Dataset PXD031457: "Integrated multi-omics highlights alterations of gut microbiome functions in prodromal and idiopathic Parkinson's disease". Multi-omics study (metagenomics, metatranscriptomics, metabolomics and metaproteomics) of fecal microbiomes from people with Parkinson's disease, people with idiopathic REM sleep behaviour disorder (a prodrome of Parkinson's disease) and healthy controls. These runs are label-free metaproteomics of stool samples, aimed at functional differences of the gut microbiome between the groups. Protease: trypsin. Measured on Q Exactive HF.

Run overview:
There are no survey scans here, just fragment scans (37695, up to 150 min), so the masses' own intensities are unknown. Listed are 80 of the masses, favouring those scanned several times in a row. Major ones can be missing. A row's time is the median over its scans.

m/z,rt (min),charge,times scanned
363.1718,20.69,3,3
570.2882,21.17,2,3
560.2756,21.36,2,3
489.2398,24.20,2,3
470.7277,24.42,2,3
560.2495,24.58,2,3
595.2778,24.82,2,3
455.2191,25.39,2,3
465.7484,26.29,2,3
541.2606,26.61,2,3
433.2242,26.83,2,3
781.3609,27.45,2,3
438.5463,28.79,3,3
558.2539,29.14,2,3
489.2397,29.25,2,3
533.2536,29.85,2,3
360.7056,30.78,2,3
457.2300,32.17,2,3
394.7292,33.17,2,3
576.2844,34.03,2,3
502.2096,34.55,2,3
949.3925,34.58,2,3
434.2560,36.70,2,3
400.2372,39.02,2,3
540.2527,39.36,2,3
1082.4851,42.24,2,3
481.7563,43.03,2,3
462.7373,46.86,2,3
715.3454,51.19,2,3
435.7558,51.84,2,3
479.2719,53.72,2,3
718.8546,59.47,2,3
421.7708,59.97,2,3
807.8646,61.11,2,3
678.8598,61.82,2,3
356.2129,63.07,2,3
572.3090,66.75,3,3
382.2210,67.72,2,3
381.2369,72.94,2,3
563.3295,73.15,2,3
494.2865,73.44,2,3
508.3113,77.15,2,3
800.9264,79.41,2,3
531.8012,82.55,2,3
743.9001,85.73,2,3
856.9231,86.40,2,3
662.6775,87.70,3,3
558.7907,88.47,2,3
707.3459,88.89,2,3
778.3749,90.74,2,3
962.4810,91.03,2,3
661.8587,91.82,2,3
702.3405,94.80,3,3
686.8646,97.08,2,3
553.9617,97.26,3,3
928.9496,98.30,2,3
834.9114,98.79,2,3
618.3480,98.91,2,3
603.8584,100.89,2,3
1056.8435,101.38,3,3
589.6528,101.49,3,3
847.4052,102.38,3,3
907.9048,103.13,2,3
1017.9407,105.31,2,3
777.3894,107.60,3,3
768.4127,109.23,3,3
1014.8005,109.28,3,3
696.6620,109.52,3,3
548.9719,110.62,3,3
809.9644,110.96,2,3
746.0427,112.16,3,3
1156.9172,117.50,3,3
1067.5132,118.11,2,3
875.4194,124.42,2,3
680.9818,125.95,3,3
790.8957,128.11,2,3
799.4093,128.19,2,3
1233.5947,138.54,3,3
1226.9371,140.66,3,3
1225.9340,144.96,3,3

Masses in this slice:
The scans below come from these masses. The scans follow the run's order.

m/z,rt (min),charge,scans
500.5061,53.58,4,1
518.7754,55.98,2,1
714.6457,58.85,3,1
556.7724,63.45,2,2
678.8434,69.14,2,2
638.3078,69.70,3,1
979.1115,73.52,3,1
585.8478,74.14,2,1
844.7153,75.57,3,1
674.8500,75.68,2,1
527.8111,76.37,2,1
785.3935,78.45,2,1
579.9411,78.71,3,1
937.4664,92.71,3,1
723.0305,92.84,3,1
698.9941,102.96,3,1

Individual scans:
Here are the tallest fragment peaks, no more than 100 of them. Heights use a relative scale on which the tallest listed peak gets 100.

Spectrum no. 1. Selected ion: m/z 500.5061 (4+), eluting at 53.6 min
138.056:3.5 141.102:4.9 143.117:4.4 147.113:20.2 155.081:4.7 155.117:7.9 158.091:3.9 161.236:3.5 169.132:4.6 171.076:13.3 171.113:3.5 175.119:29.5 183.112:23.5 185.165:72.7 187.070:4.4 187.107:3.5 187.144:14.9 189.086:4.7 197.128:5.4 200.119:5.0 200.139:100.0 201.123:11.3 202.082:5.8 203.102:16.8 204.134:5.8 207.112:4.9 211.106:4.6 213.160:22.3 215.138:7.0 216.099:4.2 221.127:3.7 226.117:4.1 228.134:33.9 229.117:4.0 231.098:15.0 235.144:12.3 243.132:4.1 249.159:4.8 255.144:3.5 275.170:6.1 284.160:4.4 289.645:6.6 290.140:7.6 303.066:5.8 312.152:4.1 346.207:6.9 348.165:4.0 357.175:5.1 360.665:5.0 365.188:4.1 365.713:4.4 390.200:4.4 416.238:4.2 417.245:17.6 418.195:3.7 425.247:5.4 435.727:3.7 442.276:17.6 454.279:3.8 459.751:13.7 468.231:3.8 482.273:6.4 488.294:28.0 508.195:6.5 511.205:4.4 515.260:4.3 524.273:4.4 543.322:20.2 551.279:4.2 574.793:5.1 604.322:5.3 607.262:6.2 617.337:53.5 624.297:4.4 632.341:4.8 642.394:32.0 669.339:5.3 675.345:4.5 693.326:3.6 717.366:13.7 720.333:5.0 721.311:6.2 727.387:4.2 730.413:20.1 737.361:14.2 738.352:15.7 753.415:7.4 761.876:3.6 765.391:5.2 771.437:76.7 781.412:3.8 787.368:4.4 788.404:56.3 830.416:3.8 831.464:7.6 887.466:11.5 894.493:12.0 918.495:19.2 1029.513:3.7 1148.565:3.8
Proposed sequence: QVHC[Carbamidomethyl]VNLTESTIEANKR 99%
Fragment assignments:
* 175.119 = y1 +R
* 488.294 = y4 +ANK
* 617.337 = y5 +E
* 730.413 = y6 +I
* 365.713 = y6^2+
* 831.464 = y7 +T
* 416.238 = y7^2+
* 918.495 = y8 +S
* 459.751 = y8^2+
* 524.273 = y9^2+ +E
* 574.793 = y10^2+ +T
* 228.134 = b2 +QV
* 365.188 = b3 +H
* 624.297 = b5 +C[Carbamidomethyl]V
* 158.091 = y1-17
* 1029.513 = y9-18
* 515.260 = y9-18^2+
* 211.106 = b2-17
* 348.165 = b3-17
* 508.195 = b4-17
* 607.262 = b5-17
* 720.333 = b6-18
* 721.311 = b6-17
* 360.665 = b6-18^2+
* 468.231 = b8-17^2+
* 200.139 = a2
* 511.205 = internal HC[Carbamidomethyl]VN

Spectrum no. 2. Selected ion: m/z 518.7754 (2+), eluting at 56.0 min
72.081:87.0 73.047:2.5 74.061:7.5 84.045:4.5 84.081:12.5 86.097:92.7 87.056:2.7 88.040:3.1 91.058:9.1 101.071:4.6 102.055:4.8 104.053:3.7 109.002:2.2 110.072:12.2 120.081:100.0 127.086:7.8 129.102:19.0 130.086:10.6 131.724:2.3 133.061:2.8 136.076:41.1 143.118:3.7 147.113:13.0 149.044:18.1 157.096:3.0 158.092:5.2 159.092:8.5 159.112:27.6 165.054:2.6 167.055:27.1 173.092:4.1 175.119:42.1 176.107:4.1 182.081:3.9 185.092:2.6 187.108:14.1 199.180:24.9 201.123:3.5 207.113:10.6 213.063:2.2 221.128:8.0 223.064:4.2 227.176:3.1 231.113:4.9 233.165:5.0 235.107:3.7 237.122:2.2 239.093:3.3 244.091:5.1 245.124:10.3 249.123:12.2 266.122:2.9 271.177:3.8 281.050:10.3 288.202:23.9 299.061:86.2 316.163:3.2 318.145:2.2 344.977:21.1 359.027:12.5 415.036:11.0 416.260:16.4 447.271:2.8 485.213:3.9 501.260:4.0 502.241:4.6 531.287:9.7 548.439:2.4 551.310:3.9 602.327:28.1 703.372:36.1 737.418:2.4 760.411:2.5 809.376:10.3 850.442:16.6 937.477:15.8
Proposed sequence: VSFTADQIR 99%
Fragment assignments:
* 175.119 = y1 +R
* 288.202 = y2 +I
* 416.260 = y3 +Q
* 531.287 = y4 +D
* 602.327 = y5 +A
* 703.372 = y6 +T
* 850.442 = y7 +F
* 937.477 = y8 +S
* 187.108 = b2 +VS
* 158.092 = y1-17
* 271.177 = y2-17
* 316.163 = b3-18
* 159.112 = a2
* 173.092 = internal TA
* 207.113 = internal SF-28
* 221.128 = internal FT-28
* 231.113 = internal FT-18
* 235.107 = internal SF
* 244.091 = internal DQ
* 249.123 = internal FT
* 72.081 = immonium V
* 74.061 = immonium T
* 84.045 = immonium Q-17
* 86.097 = immonium L/I
* 88.040 = immonium D
* 101.071 = immonium Q
* 120.081 = immonium F

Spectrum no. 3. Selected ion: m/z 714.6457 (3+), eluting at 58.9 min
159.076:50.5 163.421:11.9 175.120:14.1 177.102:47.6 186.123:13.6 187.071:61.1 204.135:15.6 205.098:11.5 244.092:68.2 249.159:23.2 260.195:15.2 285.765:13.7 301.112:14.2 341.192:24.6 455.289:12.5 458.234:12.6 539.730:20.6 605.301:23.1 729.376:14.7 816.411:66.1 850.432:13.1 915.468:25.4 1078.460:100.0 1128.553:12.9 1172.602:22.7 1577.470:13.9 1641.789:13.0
Proposed sequence: DAGFGLSGASSNPC[Carbamidomethyl]SETYHGK 90%
Fragment assignments:
* 204.135 = y2 +GK
* 341.192 = y3 +H
* 605.301 = y5 +TY
* 1078.460 = y9
* 539.730 = y9^2+
* 187.071 = b2 +DA
* 244.092 = b3 +G
* 186.123 = y2-18
* 159.076 = a2
* 177.102 = internal GF-28
* 205.098 = internal GF

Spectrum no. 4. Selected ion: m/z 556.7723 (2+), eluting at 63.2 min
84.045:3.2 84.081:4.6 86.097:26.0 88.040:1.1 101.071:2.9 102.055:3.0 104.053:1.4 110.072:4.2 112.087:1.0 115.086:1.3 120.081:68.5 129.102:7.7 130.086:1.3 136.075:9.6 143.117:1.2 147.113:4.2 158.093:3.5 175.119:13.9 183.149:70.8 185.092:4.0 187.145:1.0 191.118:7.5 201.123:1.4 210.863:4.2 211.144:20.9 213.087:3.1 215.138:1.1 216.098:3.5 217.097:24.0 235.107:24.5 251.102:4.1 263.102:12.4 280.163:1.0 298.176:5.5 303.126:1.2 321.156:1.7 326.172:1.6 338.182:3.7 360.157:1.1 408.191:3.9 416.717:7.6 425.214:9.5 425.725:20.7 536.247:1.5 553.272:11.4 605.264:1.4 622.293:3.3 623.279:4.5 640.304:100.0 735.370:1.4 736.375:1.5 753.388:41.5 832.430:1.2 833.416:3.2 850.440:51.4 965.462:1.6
Proposed sequence: FDPISGAYSR 65% or FDPSIGAYSR 10%
These differ by one swap of neighbours.
Fragment assignments, assuming the first:
* 175.119 = y1 +R
* 425.214 = y3 +YS
* 553.272 = y5 +GA
* 640.304 = y6 +S
* 753.388 = y7 +I
* 850.440 = y8 +P
* 425.725 = y8^2+
* 965.462 = y9 +D
* 263.102 = b2 +FD
* 360.157 = b3 +P
* 158.093 = y1-17
* 408.191 = y3-17
* 536.247 = y5-17
* 622.293 = y6-18
* 623.279 = y6-17
* 735.370 = y7-18
* 832.430 = y8-18
* 833.416 = y8-17
* 416.717 = y8-18^2+
* 235.107 = a2
* 183.149 = internal PI-28
* 185.092 = internal DP-28
* 201.123 = internal IS
* 211.144 = internal PI
* 213.087 = internal DP
* 216.098 = internal SGA
* 251.102 = internal YS
* 280.163 = internal PIS-18
* 298.176 = internal PIS
* 326.172 = internal DPI
* 86.097 = immonium L/I
* 88.040 = immonium D
* 112.087 = immonium R-17
* 120.081 = immonium F
* 136.075 = immonium Y

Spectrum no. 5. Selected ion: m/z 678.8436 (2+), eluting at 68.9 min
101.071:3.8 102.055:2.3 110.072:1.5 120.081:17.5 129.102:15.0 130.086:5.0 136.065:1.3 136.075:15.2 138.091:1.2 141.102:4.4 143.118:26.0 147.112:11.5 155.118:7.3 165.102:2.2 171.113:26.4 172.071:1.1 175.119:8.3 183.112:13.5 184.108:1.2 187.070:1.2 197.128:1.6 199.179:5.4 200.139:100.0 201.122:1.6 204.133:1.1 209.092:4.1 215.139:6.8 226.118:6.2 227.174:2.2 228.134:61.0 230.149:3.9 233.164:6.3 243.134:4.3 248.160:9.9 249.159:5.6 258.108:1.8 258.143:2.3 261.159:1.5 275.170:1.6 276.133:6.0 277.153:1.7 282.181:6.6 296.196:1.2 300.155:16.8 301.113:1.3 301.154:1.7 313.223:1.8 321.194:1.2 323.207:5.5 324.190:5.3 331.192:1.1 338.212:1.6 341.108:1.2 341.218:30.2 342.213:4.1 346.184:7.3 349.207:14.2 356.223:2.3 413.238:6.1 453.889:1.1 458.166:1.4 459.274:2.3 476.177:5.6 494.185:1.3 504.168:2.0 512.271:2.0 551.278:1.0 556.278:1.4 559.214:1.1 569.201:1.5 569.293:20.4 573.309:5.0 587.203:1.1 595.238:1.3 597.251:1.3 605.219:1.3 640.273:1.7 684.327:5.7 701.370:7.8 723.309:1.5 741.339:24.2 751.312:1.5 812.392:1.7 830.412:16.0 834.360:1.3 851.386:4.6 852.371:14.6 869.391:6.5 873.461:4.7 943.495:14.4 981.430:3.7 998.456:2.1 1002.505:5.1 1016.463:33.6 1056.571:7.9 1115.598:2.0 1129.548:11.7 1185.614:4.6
Proposed sequence: NLIFQGDGYTTK 99%
Fragment assignments:
* 147.112 = y1 +K
* 248.160 = y2 +T
* 349.207 = y3 +T
* 512.271 = y4 +Y
* 569.293 = y5 +G
* 741.339 = y7 +GD
* 869.391 = y8 +Q
* 1016.463 = y9 +F
* 1129.548 = y10 +I
* 228.134 = b2 +NL
* 341.218 = b3 +I
* 129.102 = y1-18
* 130.086 = y1-17
* 230.149 = y2-18
* 551.278 = y5-18
* 851.386 = y8-18
* 852.371 = y8-17
* 998.456 = y9-18
* 556.278 = y10-18^2+
* 323.207 = b3-18
* 324.190 = b3-17
* 200.139 = a2
* 313.223 = a3
* 199.179 = internal LI-28
* 227.174 = internal LI
* 233.164 = internal IF-28
* 261.159 = internal IF
* 276.133 = internal FQ
* 301.113 = internal QGD
* 101.071 = immonium Q
* 120.081 = immonium F
* 136.075 = immonium Y

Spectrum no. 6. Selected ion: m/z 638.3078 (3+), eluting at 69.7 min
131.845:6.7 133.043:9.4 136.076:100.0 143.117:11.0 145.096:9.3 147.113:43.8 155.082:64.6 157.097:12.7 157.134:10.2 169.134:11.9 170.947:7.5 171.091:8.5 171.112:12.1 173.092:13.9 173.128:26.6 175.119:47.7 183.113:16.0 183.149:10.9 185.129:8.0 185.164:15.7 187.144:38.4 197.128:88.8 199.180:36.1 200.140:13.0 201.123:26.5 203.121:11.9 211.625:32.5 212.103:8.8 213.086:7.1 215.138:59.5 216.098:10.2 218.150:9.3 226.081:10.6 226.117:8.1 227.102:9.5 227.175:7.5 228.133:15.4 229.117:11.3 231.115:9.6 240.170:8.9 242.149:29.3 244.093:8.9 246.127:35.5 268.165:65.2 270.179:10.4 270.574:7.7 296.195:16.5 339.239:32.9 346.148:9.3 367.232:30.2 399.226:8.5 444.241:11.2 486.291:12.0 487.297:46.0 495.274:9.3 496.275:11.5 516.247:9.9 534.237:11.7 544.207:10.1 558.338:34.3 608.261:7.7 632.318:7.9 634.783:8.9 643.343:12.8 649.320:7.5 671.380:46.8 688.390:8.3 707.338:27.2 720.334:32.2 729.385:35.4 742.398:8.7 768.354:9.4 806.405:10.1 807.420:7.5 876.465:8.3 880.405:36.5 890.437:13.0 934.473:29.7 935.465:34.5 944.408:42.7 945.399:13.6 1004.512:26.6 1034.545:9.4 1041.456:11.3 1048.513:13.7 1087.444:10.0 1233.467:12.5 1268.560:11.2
Proposed sequence: no confident match

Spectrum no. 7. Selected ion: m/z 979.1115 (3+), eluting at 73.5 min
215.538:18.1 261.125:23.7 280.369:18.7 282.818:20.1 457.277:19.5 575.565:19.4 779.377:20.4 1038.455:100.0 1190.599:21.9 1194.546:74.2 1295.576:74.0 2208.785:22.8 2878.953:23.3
Proposed sequence: IM[Oxidation]EAGLC[Carbamidomethyl]EHPGGGAMLTGVGSDQNQAYR 55%
Fragment assignments:
* 779.377 = y6
* 1038.455 = y9 +GSD
* 1194.546 = y11 +GV
* 261.125 = b2 +IM[Oxidation]

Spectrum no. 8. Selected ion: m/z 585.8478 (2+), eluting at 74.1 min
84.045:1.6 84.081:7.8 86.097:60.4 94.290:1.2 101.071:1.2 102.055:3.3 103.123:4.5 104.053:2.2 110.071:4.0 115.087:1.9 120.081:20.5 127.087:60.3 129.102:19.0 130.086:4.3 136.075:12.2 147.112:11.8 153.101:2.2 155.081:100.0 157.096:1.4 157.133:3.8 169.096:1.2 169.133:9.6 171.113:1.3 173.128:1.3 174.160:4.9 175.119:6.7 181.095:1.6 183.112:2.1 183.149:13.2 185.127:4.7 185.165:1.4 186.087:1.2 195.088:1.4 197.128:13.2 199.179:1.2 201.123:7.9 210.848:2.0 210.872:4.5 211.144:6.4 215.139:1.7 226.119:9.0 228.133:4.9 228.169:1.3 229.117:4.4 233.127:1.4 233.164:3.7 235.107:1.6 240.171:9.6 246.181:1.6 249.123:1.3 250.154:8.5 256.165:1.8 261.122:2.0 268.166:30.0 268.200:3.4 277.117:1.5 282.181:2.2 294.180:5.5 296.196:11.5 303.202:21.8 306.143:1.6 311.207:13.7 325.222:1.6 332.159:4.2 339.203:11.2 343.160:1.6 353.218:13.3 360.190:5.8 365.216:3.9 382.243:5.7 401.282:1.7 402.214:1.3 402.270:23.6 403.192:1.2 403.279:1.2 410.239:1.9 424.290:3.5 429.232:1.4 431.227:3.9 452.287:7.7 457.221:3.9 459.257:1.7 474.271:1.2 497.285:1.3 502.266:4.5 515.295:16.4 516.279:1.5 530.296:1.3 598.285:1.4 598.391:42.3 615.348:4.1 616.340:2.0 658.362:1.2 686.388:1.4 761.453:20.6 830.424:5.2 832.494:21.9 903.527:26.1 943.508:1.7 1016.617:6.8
Proposed sequence: GPLAAYPVVGVK 99%
Fragment assignments:
* 147.112 = y1 +K
* 246.181 = y2 +V
* 303.202 = y3 +G
* 402.270 = y4 +V
* 598.391 = y6 +PV
* 761.453 = y7 +Y
* 832.494 = y8 +A
* 903.527 = y9 +A
* 1016.617 = y10 +L
* 155.081 = b2 +GP
* 268.166 = b3 +L
* 339.203 = b4 +A
* 410.239 = b5 +A
* 129.102 = y1-18
* 130.086 = y1-17
* 228.169 = y2-18
* 250.154 = b3-18
* 127.087 = a2
* 240.171 = a3
* 311.207 = a4
* 382.243 = a5
* 157.096 = internal VG
* 157.133 = internal LA-28
* 169.133 = internal PV-28
* 183.149 = internal PL-28
* 185.127 = internal LA
* 197.128 = internal PV
* 211.144 = internal PL
* 233.127 = internal YP-28
* 235.107 = internal AY
* 256.165 = internal LAA
* 261.122 = internal YP
* 282.181 = internal PLA
* 296.196 = internal PVV
* 306.143 = internal AAY
* 332.159 = internal AYP
* 353.218 = internal PLAA
* 360.190 = internal YPV
* 431.227 = internal AYPV
* 452.287 = internal PVVGV
* 459.257 = internal YPVV
* 516.279 = internal PLAAY
* 84.081 = immonium K-17
* 86.097 = immonium L/I
* 136.075 = immonium Y

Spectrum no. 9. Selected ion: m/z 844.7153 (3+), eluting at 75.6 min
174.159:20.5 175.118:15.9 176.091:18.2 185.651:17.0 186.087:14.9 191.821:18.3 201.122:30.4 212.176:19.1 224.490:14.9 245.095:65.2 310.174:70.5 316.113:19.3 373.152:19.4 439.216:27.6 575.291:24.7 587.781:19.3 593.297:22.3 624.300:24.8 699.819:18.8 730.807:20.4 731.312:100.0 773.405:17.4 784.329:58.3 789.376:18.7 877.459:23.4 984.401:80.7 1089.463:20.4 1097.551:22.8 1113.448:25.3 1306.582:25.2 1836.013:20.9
Proposed sequence: ENVHILNGNAEDLEAEC[Carbamidomethyl]ANYEK 90%
Fragment assignments:
* 439.216 = y3 +YEK
* 624.300 = y5 +AN
* 784.329 = y6 +C[Carbamidomethyl]
* 984.401 = y8 +AE
* 1113.448 = y9 +E
* 593.297 = b5
* 877.459 = b8 +LNG
* 1306.582 = b12
* 575.291 = b5-18
* 587.781 = b11-17^2+
* 316.113 = internal AED

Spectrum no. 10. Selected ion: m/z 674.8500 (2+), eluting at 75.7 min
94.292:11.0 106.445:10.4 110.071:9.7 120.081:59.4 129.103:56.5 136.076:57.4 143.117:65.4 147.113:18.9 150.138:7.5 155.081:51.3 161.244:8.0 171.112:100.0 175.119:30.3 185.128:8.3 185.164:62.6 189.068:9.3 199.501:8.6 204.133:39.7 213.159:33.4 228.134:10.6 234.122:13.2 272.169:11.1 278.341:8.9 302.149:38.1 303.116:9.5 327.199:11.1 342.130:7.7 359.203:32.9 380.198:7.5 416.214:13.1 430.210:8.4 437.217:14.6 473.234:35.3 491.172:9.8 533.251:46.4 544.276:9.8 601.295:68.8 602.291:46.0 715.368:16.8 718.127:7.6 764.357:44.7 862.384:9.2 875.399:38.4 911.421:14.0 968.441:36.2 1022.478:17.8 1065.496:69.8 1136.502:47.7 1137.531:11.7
Proposed sequence: AVIPGFYGAGPDGK 99%
Fragment assignments:
* 147.113 = y1 +K
* 204.133 = y2 +G
* 416.214 = y4 +PD
* 473.234 = y5 +G
* 544.276 = y6 +A
* 601.295 = y7 +G
* 764.357 = y8 +Y
* 911.421 = y9 +F
* 968.441 = y10 +G
* 1065.496 = y11 +P
* 533.251 = y11^2+
* 171.112 = b2 +AV
* 129.103 = y1-18
* 143.117 = a2
* 155.081 = internal PG
* 185.164 = internal VI-28
* 213.159 = internal VI
* 302.149 = internal PGF
* 120.081 = immonium F
* 136.076 = immonium Y

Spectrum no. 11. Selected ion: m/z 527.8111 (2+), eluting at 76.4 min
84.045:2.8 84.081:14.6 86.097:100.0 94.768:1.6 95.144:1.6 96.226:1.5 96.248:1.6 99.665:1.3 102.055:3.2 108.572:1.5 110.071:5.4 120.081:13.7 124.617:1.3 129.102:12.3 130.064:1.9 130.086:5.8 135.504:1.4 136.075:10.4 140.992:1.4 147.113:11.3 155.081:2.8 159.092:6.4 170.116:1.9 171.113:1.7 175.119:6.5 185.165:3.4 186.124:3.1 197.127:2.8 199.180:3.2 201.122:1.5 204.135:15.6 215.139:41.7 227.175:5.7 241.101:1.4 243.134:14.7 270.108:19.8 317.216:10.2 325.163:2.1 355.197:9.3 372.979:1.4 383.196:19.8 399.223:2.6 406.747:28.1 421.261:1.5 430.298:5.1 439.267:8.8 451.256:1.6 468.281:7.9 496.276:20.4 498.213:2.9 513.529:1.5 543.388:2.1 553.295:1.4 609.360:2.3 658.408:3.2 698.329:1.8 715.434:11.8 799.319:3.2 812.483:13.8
Proposed sequence: IEPGDILIGK 99%
Fragment assignments:
* 147.113 = y1 +K
* 204.135 = y2 +G
* 317.216 = y3 +I
* 430.298 = y4 +L
* 543.388 = y5 +I
* 658.408 = y6 +D
* 715.434 = y7 +G
* 812.483 = y8 +P
* 406.747 = y8^2+
* 243.134 = b2 +IE
* 129.102 = y1-18
* 130.086 = y1-17
* 186.124 = y2-18
* 215.139 = a2
* 155.081 = internal PG
* 171.113 = internal IG
* 199.180 = internal IL-28
* 227.175 = internal IL
* 270.108 = internal PGD
* 399.223 = internal GDIL
* 496.276 = internal PGDIL
* 609.360 = internal PGDILI
* 84.045 = immonium E-18
* 84.081 = immonium K-17
* 86.097 = immonium L/I
* 102.055 = immonium E

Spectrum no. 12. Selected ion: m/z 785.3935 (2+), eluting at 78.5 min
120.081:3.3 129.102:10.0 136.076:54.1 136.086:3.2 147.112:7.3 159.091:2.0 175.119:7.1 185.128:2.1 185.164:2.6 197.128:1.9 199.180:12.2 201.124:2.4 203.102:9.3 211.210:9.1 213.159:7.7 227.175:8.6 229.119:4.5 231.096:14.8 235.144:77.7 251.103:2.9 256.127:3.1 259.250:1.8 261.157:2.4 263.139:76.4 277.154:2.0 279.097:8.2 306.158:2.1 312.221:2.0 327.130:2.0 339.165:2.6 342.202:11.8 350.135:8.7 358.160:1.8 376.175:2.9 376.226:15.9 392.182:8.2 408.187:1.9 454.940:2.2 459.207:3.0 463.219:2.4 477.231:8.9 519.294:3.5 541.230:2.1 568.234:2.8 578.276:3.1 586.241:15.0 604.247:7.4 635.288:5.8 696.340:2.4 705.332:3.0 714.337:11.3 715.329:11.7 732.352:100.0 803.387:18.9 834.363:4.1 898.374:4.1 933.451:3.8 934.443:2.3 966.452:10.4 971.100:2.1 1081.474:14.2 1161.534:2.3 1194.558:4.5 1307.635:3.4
Proposed sequence: unidentified

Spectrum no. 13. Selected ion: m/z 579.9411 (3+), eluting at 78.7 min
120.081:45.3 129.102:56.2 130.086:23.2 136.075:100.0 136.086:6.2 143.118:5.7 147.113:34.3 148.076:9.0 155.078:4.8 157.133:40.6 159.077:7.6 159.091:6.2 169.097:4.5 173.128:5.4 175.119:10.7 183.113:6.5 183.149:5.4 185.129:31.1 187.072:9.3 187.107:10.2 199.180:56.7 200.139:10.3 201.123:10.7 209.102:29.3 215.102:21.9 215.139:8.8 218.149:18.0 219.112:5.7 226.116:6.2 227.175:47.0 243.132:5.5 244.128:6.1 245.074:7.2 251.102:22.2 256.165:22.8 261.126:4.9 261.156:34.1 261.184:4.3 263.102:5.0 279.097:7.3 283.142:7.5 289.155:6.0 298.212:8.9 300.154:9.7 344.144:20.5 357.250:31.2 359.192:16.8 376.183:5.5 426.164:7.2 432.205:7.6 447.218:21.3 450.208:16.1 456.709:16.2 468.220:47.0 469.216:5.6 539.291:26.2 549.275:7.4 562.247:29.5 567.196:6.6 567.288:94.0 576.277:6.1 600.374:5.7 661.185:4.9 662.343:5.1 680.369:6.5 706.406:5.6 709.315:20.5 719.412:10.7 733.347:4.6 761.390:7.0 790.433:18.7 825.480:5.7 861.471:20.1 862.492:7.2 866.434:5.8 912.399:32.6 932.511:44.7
Proposed sequence: HASTAVIADYFDADNK 99%
Fragment assignments:
* 147.113 = y1 +K
* 261.156 = y2 +N
* 376.183 = y3 +D
* 447.218 = y4 +A
* 562.247 = y5 +D
* 709.315 = y6 +F
* 209.102 = b2 +HA
* 468.220 = b5 +STA
* 567.288 = b6 +V
* 680.369 = b7 +I
* 866.434 = b9 +AD
* 129.102 = y1-18
* 130.086 = y1-17
* 244.128 = y2-17
* 450.208 = b5-18
* 549.275 = b6-18
* 539.291 = a6
* 300.154 = internal IAD
* 359.192 = internal STAV
* 426.164 = internal DYF
* 120.081 = immonium F
* 136.075 = immonium Y

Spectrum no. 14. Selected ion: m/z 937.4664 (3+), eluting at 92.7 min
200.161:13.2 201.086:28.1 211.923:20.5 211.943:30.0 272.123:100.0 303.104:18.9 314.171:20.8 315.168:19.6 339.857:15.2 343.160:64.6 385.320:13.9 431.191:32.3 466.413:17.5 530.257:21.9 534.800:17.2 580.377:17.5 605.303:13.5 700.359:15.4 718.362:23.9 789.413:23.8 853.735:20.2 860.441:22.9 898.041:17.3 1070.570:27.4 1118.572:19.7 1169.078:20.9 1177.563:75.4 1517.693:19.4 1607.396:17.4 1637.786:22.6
Proposed sequence: IAEAAPGFEVVAHTADC[Carbamidomethyl]PIAATQNVEK with an M+1 precursor 60%
Fragment assignments:
* 718.362 = y6
* 789.413 = y7 +A
* 860.441 = y8 +A
* 1070.570 = y10 +PI
* 1517.693 = y14
* 1177.563 = y22^2+
* 314.171 = b3 +IAE
* 700.359 = y6-18
* 1637.786 = y15-17
* 1169.078 = y22-17^2+
* 272.123 = internal AEA
* 343.160 = internal NVE
* 431.191 = internal PGFE
* 530.257 = internal PGFEV

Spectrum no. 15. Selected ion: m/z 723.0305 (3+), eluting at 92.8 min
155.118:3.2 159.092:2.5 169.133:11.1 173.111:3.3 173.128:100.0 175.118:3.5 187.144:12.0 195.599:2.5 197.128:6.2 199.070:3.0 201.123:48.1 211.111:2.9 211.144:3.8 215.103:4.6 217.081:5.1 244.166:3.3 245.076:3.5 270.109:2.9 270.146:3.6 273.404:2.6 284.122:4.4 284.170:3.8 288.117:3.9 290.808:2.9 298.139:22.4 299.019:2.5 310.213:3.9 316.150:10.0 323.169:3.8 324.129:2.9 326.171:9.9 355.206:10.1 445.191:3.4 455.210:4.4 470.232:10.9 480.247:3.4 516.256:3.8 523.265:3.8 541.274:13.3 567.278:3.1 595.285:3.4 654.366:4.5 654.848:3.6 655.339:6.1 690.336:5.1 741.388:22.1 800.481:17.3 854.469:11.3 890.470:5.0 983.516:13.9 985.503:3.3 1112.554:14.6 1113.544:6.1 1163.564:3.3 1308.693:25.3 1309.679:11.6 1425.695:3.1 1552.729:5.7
Proposed sequence: TVVDTVEDPVEEISLADAHK 98%
Fragment assignments:
* 284.170 = y2 +HK
* 355.206 = y3 +A
* 470.232 = y4 +D
* 541.274 = y5 +A
* 654.366 = y6 +L
* 741.388 = y7 +S
* 854.469 = y8 +I
* 983.516 = y9 +E
* 1112.554 = y10 +E
* 1308.693 = y12 +PV
* 654.848 = y12^2+
* 1552.729 = y14 +ED
* 201.123 = b2 +TV
* 523.265 = y5-18
* 173.128 = a2
* 169.133 = internal PV-28
* 197.128 = internal PV
* 199.070 = internal DT-18
* 215.103 = internal VD
* 217.081 = internal DT
* 245.076 = internal ED
* 298.139 = internal VDT-18
* 316.150 = internal VDT
* 324.129 = internal DAH
* 326.171 = internal PVE
* 445.191 = internal DTVE
* 455.210 = internal PVEE

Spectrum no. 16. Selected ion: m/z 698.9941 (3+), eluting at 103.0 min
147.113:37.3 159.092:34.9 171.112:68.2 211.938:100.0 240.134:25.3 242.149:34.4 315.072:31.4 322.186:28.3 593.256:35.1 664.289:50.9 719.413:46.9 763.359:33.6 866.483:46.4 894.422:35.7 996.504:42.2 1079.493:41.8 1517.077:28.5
Proposed sequence: VAAISAADESVGEMVADAMEK with an M+1 precursor 90%
Fragment assignments:
* 147.113 = y1 +K
* 593.256 = y5
* 664.289 = y6 +A
* 763.359 = y7 +V
* 894.422 = y8 +M
* 171.112 = b2 +VA
* 242.149 = b3 +A
* 996.504 = b11-18

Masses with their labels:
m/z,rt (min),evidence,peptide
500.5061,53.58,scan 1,QVHC[Carbamidomethyl]VNLTESTIEANKR
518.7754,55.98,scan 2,VSFTADQIR
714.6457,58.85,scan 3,DAGFGLSGASSNPC[Carbamidomethyl]SETYHGK
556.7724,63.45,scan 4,FDPISGAYSR (uncertain)
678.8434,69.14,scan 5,NLIFQGDGYTTK
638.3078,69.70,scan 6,unknown
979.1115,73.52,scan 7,IM[Oxidation]EAGLC[Carbamidomethyl]EHPGGGAMLTGVGSDQNQAYR (uncertain)
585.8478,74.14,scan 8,GPLAAYPVVGVK
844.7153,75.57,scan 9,ENVHILNGNAEDLEAEC[Carbamidomethyl]ANYEK
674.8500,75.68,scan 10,AVIPGFYGAGPDGK
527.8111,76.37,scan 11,IEPGDILIGK
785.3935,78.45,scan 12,unknown
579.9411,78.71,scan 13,HASTAVIADYFDADNK
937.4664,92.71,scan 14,IAEAAPGFEVVAHTADC[Carbamidomethyl]PIAATQNVEK with an M+1 precursor (uncertain)
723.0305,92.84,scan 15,TVVDTVEDPVEEISLADAHK
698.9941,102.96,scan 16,VAAISAADESVGEMVADAMEK with an M+1 precursor